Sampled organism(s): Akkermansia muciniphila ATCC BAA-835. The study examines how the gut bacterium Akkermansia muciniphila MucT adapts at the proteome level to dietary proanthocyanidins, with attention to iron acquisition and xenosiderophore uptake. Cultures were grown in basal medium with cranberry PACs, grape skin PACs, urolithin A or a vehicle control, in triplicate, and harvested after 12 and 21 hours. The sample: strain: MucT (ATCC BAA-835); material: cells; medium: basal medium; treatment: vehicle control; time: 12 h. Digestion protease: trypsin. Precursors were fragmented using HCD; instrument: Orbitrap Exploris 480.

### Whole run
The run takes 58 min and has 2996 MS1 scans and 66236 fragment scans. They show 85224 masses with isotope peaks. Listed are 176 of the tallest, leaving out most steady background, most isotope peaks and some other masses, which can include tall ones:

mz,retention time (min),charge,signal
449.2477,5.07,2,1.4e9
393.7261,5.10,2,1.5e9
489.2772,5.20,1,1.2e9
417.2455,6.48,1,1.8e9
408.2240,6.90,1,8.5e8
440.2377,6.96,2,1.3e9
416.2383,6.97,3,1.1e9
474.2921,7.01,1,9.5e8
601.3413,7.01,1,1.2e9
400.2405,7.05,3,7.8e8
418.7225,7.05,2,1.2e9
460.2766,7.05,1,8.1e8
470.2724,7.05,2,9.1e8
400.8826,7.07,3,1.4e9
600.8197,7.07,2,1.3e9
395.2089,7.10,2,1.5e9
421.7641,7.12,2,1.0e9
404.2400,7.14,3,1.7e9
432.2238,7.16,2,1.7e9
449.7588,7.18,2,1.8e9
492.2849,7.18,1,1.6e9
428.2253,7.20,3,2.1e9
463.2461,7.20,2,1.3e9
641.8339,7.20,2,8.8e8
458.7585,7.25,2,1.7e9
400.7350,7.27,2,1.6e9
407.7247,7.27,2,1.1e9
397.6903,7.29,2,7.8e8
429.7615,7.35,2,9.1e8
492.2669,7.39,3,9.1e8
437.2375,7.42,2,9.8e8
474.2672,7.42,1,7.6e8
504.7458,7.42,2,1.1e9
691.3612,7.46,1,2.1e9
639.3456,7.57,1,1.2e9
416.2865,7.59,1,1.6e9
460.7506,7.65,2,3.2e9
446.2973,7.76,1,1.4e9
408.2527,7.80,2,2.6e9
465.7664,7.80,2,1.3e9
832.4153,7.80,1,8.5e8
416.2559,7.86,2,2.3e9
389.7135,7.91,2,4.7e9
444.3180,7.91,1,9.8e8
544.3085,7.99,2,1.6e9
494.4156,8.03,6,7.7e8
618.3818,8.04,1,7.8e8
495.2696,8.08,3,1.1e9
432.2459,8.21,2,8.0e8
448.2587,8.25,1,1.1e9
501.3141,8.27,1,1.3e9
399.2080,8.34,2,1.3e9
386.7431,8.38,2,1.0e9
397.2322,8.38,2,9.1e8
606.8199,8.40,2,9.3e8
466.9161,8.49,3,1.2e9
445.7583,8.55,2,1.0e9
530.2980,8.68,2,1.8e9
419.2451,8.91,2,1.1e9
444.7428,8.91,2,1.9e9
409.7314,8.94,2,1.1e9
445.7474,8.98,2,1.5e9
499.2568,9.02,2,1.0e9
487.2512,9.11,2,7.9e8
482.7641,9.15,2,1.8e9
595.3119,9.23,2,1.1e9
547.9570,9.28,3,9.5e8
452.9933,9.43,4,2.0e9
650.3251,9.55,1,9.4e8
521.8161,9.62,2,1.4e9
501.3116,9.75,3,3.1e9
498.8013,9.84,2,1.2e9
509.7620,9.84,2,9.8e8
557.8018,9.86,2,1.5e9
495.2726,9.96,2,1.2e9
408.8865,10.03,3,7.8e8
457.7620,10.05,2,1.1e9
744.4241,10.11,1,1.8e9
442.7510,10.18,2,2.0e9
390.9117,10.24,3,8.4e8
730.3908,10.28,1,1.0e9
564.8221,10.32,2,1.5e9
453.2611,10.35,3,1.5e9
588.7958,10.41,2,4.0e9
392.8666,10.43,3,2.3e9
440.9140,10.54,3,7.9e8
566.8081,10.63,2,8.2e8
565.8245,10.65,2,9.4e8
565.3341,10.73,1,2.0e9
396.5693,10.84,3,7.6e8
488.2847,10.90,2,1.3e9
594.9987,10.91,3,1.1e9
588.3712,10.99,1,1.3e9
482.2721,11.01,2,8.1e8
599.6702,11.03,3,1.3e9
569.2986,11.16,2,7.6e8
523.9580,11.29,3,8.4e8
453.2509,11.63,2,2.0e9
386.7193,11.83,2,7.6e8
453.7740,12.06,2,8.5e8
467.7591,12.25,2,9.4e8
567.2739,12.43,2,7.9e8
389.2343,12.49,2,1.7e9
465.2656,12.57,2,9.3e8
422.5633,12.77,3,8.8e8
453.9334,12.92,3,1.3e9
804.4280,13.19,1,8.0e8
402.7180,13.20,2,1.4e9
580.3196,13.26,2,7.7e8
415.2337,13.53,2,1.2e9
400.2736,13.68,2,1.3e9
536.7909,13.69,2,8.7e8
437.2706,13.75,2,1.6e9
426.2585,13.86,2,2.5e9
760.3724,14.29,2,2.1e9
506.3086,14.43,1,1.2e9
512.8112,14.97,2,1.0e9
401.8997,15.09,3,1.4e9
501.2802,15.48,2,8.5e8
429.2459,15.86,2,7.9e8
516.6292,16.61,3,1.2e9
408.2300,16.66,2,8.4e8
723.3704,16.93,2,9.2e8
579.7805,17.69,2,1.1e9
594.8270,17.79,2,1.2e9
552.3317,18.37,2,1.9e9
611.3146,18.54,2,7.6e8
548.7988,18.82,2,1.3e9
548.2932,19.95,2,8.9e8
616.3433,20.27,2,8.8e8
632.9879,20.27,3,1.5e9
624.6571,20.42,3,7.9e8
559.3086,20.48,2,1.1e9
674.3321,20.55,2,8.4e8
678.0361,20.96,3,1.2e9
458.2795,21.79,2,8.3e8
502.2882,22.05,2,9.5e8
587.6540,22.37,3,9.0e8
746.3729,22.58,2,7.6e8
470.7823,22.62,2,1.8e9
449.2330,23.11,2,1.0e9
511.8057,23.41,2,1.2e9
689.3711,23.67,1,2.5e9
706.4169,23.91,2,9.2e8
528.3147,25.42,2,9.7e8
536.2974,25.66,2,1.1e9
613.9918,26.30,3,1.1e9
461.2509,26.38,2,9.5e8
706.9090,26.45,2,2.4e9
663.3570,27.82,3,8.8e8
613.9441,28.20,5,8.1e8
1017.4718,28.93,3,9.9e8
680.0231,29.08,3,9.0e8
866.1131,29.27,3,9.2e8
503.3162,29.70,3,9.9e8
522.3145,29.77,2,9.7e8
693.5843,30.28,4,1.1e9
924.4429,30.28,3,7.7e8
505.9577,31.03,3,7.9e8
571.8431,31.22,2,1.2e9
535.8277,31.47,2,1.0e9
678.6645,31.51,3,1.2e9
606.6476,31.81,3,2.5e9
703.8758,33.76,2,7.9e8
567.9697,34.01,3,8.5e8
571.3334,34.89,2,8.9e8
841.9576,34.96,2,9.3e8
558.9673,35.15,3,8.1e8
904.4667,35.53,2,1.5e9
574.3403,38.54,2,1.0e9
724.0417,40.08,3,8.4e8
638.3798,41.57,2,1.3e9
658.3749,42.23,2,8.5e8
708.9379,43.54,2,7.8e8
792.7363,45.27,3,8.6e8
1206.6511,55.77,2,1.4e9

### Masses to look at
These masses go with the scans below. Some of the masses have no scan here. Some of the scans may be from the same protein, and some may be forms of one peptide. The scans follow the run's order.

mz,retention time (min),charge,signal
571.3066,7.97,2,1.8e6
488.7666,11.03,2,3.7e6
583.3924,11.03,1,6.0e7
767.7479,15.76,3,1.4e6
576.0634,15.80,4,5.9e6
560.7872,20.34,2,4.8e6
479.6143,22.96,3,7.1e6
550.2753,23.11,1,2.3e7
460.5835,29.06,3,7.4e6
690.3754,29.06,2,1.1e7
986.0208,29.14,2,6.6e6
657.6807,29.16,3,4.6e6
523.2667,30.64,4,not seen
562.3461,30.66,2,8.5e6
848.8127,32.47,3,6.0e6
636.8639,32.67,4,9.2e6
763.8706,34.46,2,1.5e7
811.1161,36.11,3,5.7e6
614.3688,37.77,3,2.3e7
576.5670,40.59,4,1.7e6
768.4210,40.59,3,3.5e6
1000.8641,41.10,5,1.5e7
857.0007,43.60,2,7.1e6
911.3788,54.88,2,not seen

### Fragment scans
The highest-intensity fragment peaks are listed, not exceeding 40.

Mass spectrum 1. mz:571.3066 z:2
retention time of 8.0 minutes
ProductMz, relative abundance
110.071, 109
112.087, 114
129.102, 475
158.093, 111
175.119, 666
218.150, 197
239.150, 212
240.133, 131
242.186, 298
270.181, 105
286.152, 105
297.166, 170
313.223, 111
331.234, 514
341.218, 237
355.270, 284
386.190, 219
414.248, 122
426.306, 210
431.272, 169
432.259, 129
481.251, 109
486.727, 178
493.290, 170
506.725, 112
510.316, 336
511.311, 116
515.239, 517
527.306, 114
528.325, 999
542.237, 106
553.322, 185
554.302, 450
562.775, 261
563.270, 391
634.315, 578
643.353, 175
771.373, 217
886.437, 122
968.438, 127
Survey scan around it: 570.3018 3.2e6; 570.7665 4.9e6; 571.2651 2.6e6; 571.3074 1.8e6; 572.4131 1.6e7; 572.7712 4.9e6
Candidate peptides:
- VRNEGPSVAGR [90%]
From: Ribonuclease P protein component (Amuc_1256, B2URJ6)
Interpreted peaks:
175.119,y1
239.150,b2-NH3
643.353,y7
886.437,y9
112.087,immonium R-NH3
158.093,y1-NH3
481.251,b4-H2O
286.152,y3-NH3

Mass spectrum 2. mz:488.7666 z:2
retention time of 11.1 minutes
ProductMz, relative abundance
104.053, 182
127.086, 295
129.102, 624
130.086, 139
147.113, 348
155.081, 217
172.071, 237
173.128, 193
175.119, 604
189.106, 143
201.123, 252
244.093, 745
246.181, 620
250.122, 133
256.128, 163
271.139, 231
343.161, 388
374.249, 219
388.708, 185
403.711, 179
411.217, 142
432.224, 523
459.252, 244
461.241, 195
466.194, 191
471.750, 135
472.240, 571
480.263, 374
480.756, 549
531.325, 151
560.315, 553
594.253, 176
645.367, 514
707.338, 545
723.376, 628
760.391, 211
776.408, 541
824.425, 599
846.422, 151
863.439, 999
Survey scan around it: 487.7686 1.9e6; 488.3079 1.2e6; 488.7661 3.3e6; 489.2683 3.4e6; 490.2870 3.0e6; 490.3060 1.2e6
Candidate peptides:
- ISMNEVKR [99%]
From: TonB C-terminal domain-containing protein (Amuc_1224, B2URG4)
Interpreted peaks:
863.439,y7
175.119,y1
776.408,y6
432.224,y7^2
645.367,y5
343.161,int NEV
201.123,b2
173.128,a2
388.708,y6^2
104.053,immonium M
531.325,y4

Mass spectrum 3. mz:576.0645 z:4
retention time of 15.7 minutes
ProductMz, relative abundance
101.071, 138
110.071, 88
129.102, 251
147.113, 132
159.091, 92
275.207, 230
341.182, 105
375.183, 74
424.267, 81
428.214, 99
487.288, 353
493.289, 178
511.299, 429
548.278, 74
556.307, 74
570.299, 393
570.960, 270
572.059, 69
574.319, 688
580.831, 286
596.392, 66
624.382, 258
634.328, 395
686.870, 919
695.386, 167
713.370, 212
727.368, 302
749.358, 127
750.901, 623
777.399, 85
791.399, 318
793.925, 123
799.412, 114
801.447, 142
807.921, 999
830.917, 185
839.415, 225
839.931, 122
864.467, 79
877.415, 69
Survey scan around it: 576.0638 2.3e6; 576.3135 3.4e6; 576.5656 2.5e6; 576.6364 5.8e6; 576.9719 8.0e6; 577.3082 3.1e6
Candidate peptides:
- RPAVSLPGRPEPDQNISPDKK [99%]
From: TonB C-terminal domain-containing protein (Amuc_1224, B2URG4)
Interpreted peaks:
807.921,b15^2
686.870,b13^2
574.319,y5
750.901,b14^2
511.299,b5
634.328,int PGRPEP
487.288,y4
580.831,b11^2
624.382,b6
129.102,y1-H2O
275.207,y2
830.917,y15-NH3^2
493.289,b5-H2O
801.447,y7
101.071,immonium Q
147.113,y1
799.412,b15-NH3^2
341.182,int PDK
428.214,int SPDK
424.267,b4
864.467,b16^2
556.307,y5-H2O
596.392,a6

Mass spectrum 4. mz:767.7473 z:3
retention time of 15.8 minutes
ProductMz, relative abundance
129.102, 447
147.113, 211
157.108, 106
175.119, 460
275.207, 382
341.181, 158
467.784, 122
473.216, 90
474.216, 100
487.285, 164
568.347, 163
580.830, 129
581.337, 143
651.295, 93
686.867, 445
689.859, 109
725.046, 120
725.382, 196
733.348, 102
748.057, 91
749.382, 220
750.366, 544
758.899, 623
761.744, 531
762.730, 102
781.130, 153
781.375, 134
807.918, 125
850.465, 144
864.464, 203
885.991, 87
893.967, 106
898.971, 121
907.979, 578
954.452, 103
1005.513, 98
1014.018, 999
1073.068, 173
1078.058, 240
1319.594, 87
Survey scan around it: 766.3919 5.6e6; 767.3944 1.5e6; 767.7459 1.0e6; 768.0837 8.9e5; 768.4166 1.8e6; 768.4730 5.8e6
Same neutral mass as scan 3, in a different charge state and at about the same time. Recurring here: that scan's b11^2, b13^2, b15^2, b16^2, y1, y2 and y4.
Candidate peptides:
- RPAVSLPGRPEPDQNISPDKK [90%]
From: TonB C-terminal domain-containing protein (Amuc_1224, B2URG4)
Interpreted peaks:
1014.018,b19^2
907.979,b17^2
761.744,precursor-H2O^3
129.102,y1-H2O
686.867,b13^2
275.207,y2
1078.058,b20^2
147.113,y1
864.464,b16^2
1073.068,y20^2
487.285,y4
341.181,int PDK
581.337,b11^2 iso1
580.830,b11^2
807.918,b15^2
467.784,b9^2
898.971,b17-H2O^2
1005.513,b19-NH3^2

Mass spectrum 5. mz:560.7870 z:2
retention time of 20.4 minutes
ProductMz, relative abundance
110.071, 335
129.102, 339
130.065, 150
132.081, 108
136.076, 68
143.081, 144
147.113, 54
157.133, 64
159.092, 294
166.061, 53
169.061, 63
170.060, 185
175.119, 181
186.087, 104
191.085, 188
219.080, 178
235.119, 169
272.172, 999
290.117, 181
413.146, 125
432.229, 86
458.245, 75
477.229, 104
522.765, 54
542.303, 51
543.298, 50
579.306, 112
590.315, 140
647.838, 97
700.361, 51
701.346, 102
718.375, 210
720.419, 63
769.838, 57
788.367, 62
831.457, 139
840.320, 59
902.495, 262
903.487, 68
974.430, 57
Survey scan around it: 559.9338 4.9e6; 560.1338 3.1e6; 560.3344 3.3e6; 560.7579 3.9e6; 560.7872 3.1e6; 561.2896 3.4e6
Candidate peptides:
- SMAIQLSGGEK [99%]
From: ABC transporter related (Amuc_0679, B2UPY1)
Interpreted peaks:
129.102,y1-H2O
902.495,y9
718.375,y7
191.085,a2
290.117,b3
219.080,b2
590.315,y6
831.457,y8
477.229,y5
701.346,y7-NH3
147.113,y1
700.361,y7-H2O

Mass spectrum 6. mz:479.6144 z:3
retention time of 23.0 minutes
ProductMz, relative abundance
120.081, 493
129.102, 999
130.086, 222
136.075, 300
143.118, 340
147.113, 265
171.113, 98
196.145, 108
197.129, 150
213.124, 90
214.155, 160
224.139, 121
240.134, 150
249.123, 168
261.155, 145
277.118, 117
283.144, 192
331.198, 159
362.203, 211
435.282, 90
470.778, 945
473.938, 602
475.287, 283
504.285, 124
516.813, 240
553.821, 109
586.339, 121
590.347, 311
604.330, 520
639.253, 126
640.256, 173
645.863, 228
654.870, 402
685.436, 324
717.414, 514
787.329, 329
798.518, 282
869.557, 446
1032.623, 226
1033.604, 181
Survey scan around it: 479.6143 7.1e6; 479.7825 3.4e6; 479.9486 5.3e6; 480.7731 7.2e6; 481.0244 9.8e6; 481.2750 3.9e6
Candidate peptides:
- KEFYALVRVPSK [99%]
From: Tetratricopeptide repeat protein (Amuc_1857, B2UN60)
Interpreted peaks:
129.102,y1-H2O
473.938,precursor-NH3^3
120.081,immonium F
869.557,y8
654.870,y11^2
685.436,y6
590.347,y10^2
136.075,immonium Y
798.518,y7
147.113,y1
516.813,y9^2
645.863,b11^2
1032.623,y9
130.086,y1-NH3
249.123,int EF-CO
331.198,y3
240.134,b2-H2O
197.129,int VP
504.285,b8^2
277.118,int EF
553.821,b9^2
435.282,y8^2

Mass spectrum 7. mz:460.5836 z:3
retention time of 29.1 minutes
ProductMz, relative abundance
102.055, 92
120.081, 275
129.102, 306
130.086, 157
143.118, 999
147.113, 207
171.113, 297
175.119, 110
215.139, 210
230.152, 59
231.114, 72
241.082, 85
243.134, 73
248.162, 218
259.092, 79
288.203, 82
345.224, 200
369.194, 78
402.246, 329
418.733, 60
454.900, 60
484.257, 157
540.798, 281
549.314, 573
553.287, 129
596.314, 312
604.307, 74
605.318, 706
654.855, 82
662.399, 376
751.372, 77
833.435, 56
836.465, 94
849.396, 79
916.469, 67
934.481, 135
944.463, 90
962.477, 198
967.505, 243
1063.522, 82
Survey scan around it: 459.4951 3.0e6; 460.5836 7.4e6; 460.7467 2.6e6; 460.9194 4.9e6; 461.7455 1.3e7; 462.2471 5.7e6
Candidate peptides:
- AVELMDRFGITK [99%]
From: ABC transporter related (Amuc_0679, B2UPY1)
Interpreted peaks:
143.118,a2
605.318,y10^2
596.314,y10-H2O^2
129.102,y1-H2O
171.113,b2
540.798,y9^2
120.081,immonium F
967.505,y8
248.162,y2
215.139,int IT
147.113,y1
962.477,b8
130.086,y1-NH3
484.257,y8^2
934.481,a8
836.465,y7
102.055,immonium E
944.463,b8-H2O
654.855,y11^2
243.134,int EL
418.733,y7^2
230.152,y2-H2O

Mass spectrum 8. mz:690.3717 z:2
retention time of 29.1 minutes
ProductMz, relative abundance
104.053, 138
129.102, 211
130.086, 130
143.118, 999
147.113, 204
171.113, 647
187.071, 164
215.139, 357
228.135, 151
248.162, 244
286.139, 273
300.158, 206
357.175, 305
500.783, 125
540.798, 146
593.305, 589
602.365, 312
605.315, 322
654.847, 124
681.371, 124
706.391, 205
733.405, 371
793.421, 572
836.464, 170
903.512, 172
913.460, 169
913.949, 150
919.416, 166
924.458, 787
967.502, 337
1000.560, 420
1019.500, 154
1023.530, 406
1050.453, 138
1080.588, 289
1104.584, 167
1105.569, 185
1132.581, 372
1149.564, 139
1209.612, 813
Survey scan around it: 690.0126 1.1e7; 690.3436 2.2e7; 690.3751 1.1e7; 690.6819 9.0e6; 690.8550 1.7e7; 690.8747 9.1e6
Same neutral mass as scan 7, in a different charge state and at about the same time. Recurring here: that scan's b2, y1, y2, y7, y8, y9^2, y10^2 and y11^2.
Candidate peptides:
- AVELMDRFGITK [99%]
From: ABC transporter related (Amuc_0679, B2UPY1)
Interpreted peaks:
143.118,a2
171.113,b2
1132.581,b10
215.139,int IT
967.502,y8
605.315,y10^2
1080.588,y9
248.162,y2
129.102,y1-H2O
300.158,b3
147.113,y1
836.464,y7
1104.584,a10
1019.500,b9
540.798,y9^2
104.053,immonium M
130.086,y1-NH3
681.371,precursor-H2O^2
654.847,y11^2
Apparently also in the isolation window: AVGEVMSIGQNFK [z=2] - b3 228.135, b4 357.175, y5 593.305, y6 706.391, y7 793.421, y8 924.458, y9 1023.530

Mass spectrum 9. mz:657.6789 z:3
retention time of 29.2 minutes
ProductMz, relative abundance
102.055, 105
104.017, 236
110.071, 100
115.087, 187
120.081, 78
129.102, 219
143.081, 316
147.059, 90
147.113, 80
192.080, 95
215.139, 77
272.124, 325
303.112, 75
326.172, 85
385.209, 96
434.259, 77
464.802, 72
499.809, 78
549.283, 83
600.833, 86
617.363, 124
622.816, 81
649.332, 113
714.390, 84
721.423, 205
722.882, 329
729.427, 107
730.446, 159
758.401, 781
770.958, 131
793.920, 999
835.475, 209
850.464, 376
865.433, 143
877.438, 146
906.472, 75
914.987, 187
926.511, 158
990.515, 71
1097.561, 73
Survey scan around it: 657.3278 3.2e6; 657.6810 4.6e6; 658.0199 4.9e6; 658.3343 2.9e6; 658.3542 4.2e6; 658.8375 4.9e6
Candidate peptides:
- AAELAAEGMELRPITVSGR [90%]
From: Zinc finger SWIM domain protein (Amuc_0842, B2UQE0)
Interpreted peaks:
793.920,y15^2
758.401,y14^2
850.464,y16^2
722.882,y13^2
272.124,b3
143.081,b2
914.987,y17^2
115.087,a2
729.427,y7
102.055,immonium E
385.209,b4
499.809,y9^2
434.259,y8-H2O^2
215.139,int IT
906.472,y17-NH3^2

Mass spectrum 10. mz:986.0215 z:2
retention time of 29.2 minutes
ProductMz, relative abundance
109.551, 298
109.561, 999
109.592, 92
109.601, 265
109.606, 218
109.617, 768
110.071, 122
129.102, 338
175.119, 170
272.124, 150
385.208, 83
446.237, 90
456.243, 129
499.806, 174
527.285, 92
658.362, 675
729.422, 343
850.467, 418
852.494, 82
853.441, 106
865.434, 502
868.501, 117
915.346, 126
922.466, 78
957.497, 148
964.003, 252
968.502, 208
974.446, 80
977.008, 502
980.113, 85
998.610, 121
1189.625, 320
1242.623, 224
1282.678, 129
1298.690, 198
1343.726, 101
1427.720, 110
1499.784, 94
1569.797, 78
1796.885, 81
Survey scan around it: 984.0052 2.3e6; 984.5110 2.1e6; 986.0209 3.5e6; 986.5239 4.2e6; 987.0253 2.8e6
The same neutral mass as scan 9, in a different charge state and at about the same time. Shared peaks include scan 9's b3, b4, y7, y9^2 and y16^2.
Candidate peptides:
- AAELAAEGMELRPITVSGR [90%]
From: Zinc finger SWIM domain protein (Amuc_0842, B2UQE0)
Interpreted peaks:
658.362,y12^2
977.008,precursor-H2O^2
850.467,y16^2
729.422,y7
1242.623,b12
1298.690,y12-NH3
499.806,y9^2
175.119,y1
272.124,b3
456.243,b5
998.610,y9
868.501,y8-NH3
1427.720,y13-NH3
527.285,b6
385.208,b4
1569.797,y15-NH3

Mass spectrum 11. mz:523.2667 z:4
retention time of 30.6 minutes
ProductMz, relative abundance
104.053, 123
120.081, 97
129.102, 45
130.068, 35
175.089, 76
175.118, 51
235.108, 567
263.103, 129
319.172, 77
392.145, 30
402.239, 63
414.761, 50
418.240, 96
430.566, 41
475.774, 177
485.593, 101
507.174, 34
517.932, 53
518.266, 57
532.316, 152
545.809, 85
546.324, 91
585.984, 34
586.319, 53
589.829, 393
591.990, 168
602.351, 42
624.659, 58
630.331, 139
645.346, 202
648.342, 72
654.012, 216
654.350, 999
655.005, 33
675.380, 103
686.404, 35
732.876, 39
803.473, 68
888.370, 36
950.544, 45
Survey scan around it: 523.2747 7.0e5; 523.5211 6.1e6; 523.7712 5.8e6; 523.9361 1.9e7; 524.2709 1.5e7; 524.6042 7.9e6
Candidate peptides: not identified
Several fragments fit a peptide of similar m/z: DFEDIFKEKVGSR [z=3] - y1 175.118, b2 263.103, y3 319.172, b3 392.145, y4 418.240, b4 507.174, y6 675.380, y7 803.473, y8 950.544

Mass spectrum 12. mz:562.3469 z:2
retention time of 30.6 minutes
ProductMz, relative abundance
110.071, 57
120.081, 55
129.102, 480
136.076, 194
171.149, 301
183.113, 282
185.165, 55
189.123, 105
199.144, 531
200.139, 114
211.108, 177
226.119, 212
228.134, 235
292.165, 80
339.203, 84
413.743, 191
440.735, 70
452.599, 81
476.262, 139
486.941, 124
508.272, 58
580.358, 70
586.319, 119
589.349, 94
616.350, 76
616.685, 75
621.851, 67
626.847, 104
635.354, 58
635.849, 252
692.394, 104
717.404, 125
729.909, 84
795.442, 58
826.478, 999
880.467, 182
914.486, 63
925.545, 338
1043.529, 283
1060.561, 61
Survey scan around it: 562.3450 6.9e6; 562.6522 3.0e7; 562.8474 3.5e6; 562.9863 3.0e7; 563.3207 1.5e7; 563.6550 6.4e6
Candidate peptides:
- VVVPVRLNID [60%]
- anything else [40%]
From: TonB C-terminal domain-containing protein (Amuc_1224, B2URG4), if the peptide is right
Interpreted peaks:
826.478,y7
199.144,b2
925.545,y8
171.149,a2
413.743,y7^2
580.358,int PVRLN

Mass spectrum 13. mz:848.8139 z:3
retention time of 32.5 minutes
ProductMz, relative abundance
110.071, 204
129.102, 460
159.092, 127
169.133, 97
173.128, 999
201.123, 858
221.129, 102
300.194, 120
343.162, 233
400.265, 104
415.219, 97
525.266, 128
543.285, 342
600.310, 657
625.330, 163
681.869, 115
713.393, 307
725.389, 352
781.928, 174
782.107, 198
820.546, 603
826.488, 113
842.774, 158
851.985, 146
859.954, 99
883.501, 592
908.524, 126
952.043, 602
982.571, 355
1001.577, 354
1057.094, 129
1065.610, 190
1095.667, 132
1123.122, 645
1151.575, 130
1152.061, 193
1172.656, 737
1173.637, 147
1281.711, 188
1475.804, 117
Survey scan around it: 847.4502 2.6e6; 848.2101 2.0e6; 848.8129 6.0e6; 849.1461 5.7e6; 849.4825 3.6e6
Candidate peptides:
- TVVDQVSLKVGHGEIVGLLGPNGAGK [99%]
From: ABC transporter related (Amuc_0679, B2UPY1)
Interpreted peaks:
173.128,a2
201.123,b2
1172.656,y24^2
600.310,y7
1123.122,y23^2
952.043,y20^2
883.501,y10
129.102,y1-H2O
982.571,y11
1001.577,b20^2
725.389,b14^2
543.285,b5
713.393,y8
343.162,int VDQ
110.071,immonium H
782.107,y24^3
1065.610,y22^2
1281.711,y14
781.928,b15^2
625.330,b6-NH3
851.985,y18^2
1095.667,y12
1057.094,y22-NH3^2
525.266,b5-H2O
908.524,y19^2
300.194,b3
1475.804,y16
826.488,y9
415.219,b4

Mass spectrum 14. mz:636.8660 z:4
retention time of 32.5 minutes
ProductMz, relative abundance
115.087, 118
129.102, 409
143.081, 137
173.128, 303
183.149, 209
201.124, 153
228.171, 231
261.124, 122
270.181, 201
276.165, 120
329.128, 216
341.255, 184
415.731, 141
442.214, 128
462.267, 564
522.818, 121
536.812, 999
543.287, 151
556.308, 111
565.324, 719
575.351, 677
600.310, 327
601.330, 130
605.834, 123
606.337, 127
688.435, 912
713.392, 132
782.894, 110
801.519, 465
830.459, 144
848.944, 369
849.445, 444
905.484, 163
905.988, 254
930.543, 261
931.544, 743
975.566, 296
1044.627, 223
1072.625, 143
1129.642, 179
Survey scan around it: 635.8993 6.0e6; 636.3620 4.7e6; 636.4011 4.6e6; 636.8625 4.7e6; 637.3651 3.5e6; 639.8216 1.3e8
The same neutral mass as scan 13, at another charge and at about the same time. Shared peaks include scan 13's b2, b5, y7 and y8.
Candidate peptides:
- TVVDQVSLKVGHGEIVGLLGPNGAGK [60%]
- anything else [40%]
From: ABC transporter related (Amuc_0679, B2UPY1), if the peptide is right
Interpreted peaks:
129.102,y1-H2O
600.310,y7
173.128,a2
201.124,b2
543.287,b5
713.392,y8

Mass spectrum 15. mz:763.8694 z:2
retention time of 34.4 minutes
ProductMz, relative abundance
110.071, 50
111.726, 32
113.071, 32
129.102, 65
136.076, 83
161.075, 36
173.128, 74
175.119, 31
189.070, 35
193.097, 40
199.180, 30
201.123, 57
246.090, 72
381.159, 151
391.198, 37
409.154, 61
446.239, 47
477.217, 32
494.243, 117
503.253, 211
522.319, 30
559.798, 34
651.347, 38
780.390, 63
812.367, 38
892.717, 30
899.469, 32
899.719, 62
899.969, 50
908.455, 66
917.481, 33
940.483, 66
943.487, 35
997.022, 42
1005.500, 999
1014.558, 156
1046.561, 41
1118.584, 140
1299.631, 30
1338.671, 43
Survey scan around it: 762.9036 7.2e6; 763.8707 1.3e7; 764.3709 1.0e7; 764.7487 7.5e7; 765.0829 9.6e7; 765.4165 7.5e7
Candidate peptides:
- GMGYLPQEESIFR [99%]
From: ABC transporter related (Amuc_0679, B2UPY1)
Interpreted peaks:
1005.500,y8
503.253,y8^2
381.159,a4
1118.584,y9
136.076,immonium Y
173.128,int SI-CO
246.090,b3
908.455,y7
780.390,y6
409.154,b4
201.123,int SI
1338.671,y11
651.347,y5
161.075,a2
189.070,b2
559.798,y9^2
175.119,y1

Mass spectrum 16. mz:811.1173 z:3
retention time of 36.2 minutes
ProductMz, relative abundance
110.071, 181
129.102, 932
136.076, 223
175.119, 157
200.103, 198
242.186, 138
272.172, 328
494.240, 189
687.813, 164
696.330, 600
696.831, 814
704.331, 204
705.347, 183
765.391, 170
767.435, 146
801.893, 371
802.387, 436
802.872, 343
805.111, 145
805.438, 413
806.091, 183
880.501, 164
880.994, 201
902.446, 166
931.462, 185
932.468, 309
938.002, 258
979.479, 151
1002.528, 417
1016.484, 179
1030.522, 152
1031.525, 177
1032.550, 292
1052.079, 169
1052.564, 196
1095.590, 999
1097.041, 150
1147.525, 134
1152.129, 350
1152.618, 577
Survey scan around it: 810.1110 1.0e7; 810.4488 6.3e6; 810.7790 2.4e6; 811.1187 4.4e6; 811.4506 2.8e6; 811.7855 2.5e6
Candidate peptides:
- KLSVEDNLLAILQTRKDMTSR [90%]
From: ABC transporter related (Amuc_0679, B2UPY1)
Interpreted peaks:
1095.590,y19^2
1002.528,y17^2
805.438,precursor-NH3^3
1152.129,y20^2
938.002,y16^2
494.240,y4
1052.079,y18^2
880.501,y15^2
175.119,y1
805.111,precursor-H2O^3
242.186,b2

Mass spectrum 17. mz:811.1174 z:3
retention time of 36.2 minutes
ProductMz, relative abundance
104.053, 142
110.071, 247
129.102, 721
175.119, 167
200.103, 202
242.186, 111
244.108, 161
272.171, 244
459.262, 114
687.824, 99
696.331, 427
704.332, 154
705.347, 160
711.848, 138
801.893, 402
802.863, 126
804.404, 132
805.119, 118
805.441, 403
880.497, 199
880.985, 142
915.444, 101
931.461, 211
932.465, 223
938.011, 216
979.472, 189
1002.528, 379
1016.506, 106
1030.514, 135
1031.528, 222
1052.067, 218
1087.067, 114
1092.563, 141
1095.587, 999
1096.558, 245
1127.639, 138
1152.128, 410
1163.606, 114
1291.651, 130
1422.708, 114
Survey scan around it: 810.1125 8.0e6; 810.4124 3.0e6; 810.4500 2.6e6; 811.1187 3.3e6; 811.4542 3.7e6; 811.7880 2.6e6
Same precursor as scan 16 and at about the same time. The peaks in common include that scan's b2, y1, y15^2, y16^2, y17^2, y18^2, y19^2 and y20^2.
Candidate peptides:
- KLSVEDNLLAILQTRKDMTSR [90%]
From: ABC transporter related (Amuc_0679, B2UPY1)
Interpreted peaks:
1095.587,y19^2
1152.128,y20^2
805.441,precursor-NH3^3
1002.528,y17^2
1052.067,y18^2
938.011,y16^2
880.497,y15^2
175.119,y1
104.053,immonium M
805.119,precursor-H2O^3
1087.067,y19-NH3^2
242.186,b2

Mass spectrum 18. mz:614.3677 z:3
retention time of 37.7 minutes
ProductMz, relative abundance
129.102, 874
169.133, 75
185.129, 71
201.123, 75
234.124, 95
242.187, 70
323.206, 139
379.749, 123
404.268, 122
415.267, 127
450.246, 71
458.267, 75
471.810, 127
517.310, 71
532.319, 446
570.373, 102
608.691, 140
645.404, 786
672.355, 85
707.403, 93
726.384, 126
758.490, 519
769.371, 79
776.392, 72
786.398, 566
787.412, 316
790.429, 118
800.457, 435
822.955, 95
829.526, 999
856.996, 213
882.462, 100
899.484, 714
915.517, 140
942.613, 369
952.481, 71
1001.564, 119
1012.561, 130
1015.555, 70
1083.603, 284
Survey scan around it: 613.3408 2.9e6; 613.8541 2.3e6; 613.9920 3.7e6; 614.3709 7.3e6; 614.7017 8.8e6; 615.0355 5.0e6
Against scan 16, the neutral mass is about 590.25 Da lighter. Shared peaks include scan 16's b2. Shifted by that mass, divided by the ion's charge: that scan's y17^2 to 707.403 (y12^2 here), y19^2 to 800.457 (y14^2 here), y20^2 to 856.996 (y15^2 here).
Candidate peptides:
- KLSVEDNLLAILQTRK [99%]
From: ABC transporter related (Amuc_0679, B2UPY1)
Interpreted peaks:
829.526,y7
129.102,y1-H2O
645.404,y5
899.484,b8
786.398,b7
758.490,y6
532.319,y4
800.457,y14^2
942.613,y8
1083.603,b10
856.996,y15^2
608.691,precursor-NH3^3
323.206,y5^2
1012.561,b9
415.267,y7^2
471.810,y8^2
379.749,y6^2
404.268,y3
882.462,b8-NH3
707.403,y12^2
672.355,b6
769.371,b7-NH3
201.123,int LS
185.129,int LA
450.246,b8^2
242.187,b2

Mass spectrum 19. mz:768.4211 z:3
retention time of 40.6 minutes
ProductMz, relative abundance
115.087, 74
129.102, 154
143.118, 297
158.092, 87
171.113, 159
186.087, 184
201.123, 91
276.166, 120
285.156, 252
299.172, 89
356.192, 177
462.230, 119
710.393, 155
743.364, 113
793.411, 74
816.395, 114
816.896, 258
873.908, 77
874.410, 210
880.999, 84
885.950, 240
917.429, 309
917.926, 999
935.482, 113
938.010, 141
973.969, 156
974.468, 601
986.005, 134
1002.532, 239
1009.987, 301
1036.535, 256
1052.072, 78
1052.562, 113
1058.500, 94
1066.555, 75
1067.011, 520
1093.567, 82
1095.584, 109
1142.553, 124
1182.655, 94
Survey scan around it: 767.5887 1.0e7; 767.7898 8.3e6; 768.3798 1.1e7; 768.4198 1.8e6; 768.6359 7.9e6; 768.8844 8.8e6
Compared with scan 16, the neutral mass is about 128.09 Da lighter. The peaks in common include that scan's y16^2, y17^2, y18^2 and y19^2.
Candidate peptides:
- LSVEDNLLAILQTRKDMTSR [90%]
From: ABC transporter related (Amuc_0679, B2UPY1)
Interpreted peaks:
1002.532,y17^2
710.393,y12^2
938.010,y16^2
1095.584,y19^2
201.123,b2
158.092,y1-NH3
1052.072,y18^2

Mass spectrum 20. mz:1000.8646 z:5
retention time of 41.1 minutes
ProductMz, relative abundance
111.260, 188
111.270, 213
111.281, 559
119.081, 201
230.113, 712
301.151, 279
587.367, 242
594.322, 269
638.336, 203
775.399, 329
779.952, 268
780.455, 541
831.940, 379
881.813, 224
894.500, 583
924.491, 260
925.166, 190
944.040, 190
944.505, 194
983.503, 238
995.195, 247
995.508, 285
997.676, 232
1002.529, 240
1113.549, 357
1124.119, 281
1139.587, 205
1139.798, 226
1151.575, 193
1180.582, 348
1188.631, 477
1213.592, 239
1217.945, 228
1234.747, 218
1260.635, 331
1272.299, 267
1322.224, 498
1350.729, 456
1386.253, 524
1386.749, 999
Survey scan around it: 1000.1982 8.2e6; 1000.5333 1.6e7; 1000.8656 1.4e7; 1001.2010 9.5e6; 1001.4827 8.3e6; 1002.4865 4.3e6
Candidate peptides: none found

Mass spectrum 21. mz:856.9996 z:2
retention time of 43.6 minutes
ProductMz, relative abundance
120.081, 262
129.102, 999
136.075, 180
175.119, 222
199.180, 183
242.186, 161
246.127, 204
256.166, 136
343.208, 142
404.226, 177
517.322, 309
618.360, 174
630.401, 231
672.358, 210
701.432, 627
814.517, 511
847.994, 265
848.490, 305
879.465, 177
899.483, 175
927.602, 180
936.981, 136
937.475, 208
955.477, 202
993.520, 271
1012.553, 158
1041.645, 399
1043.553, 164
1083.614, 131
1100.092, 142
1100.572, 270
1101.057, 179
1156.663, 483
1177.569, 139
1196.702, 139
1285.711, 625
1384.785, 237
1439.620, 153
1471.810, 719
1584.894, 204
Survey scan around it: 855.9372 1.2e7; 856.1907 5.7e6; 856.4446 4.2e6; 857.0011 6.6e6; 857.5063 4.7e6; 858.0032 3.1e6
Relative to scan 18, the neutral mass is about 128.10 Da lighter. Recurring here: scan 18's b2, b6, b8 and b10. Shifted by that mass: that scan's y4 to 404.226 (y3 here), y6 to 630.401 (y5 here), y7 to 701.432 (y6 here), y8 to 814.517 (y7 here).
Candidate peptides:
- KLSVEDNLLAILQTR [99%]
From: ABC transporter related (Amuc_0679, B2UPY1)
Interpreted peaks:
1471.810,y13
701.432,y6
1285.711,y11
814.517,y7
1156.663,y10
1041.645,y9
848.490,precursor-NH3^2
847.994,precursor-H2O^2
1384.785,y12
630.401,y5
175.119,y1
672.358,b6
1584.894,y14
927.602,y8
404.226,y3
899.483,b8
242.186,b2
1196.702,b11
1083.614,b10

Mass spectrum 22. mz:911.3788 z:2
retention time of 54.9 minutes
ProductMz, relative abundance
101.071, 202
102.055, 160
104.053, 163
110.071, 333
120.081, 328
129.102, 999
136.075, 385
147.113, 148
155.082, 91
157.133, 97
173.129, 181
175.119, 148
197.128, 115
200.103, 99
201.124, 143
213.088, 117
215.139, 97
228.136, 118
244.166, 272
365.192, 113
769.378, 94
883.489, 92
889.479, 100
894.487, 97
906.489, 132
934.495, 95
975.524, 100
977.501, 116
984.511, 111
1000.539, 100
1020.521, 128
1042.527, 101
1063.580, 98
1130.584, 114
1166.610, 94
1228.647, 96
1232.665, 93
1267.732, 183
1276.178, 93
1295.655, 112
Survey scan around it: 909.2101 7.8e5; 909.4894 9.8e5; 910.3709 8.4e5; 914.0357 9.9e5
Candidate peptides: unassigned

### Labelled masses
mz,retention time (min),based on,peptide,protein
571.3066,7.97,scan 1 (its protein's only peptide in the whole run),VRNEGPSVAGR,Ribonuclease P protein component (B2URJ6) (rests on one peptide)
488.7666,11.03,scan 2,ISMNEVKR,TonB C-terminal domain-containing protein (B2URG4)
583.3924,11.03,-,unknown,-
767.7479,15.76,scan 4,RPAVSLPGRPEPDQNISPDKK,TonB C-terminal domain-containing protein (B2URG4)
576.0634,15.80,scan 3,RPAVSLPGRPEPDQNISPDKK,TonB C-terminal domain-containing protein (B2URG4)
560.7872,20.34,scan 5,SMAIQLSGGEK,ABC transporter related (B2UPY1)
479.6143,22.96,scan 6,KEFYALVRVPSK,Tetratricopeptide repeat protein (B2UN60)
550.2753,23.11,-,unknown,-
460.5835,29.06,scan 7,AVELMDRFGITK,ABC transporter related (B2UPY1)
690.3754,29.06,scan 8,AVELMDRFGITK,ABC transporter related (B2UPY1)
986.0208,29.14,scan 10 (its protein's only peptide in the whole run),AAELAAEGMELRPITVSGR,Zinc finger SWIM domain protein (B2UQE0) (rests on one peptide)
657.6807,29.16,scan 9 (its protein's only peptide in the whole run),AAELAAEGMELRPITVSGR,Zinc finger SWIM domain protein (B2UQE0) (rests on one peptide)
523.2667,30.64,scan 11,unknown,-
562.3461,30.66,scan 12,VVVPVRLNID (uncertain),"TonB C-terminal domain-containing protein (B2URG4), if the peptide is right"
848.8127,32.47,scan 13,TVVDQVSLKVGHGEIVGLLGPNGAGK,ABC transporter related (B2UPY1)
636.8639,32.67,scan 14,TVVDQVSLKVGHGEIVGLLGPNGAGK (uncertain),"ABC transporter related (B2UPY1), if the peptide is right"
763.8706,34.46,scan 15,GMGYLPQEESIFR,ABC transporter related (B2UPY1)
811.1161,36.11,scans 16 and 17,KLSVEDNLLAILQTRKDMTSR,ABC transporter related (B2UPY1)
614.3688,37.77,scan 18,KLSVEDNLLAILQTRK,ABC transporter related (B2UPY1)
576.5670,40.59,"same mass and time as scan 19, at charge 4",LSVEDNLLAILQTRKDMTSR,ABC transporter related (B2UPY1)
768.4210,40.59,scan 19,LSVEDNLLAILQTRKDMTSR,ABC transporter related (B2UPY1)
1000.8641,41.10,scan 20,unknown,-
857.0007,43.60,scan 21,KLSVEDNLLAILQTR,ABC transporter related (B2UPY1)
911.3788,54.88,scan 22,unknown,-

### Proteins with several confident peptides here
- Scans 2, 3 and 4: 2 peptides of TonB C-terminal domain-containing protein (Amuc_1224, B2URG4). These scans cover residues 117-124 and 130-150 of its 238 residues. Scan 12 may belong here too.
- Scans 5, 7, 8, 13, 15, 16, 17, 18, 19 and 21: 8 peptides of ABC transporter related (Amuc_0679, B2UPY1). These scans cover residues 23-48, 85-118, 124-135 and 139-149 of its 248 residues. Scan 14 may belong here too.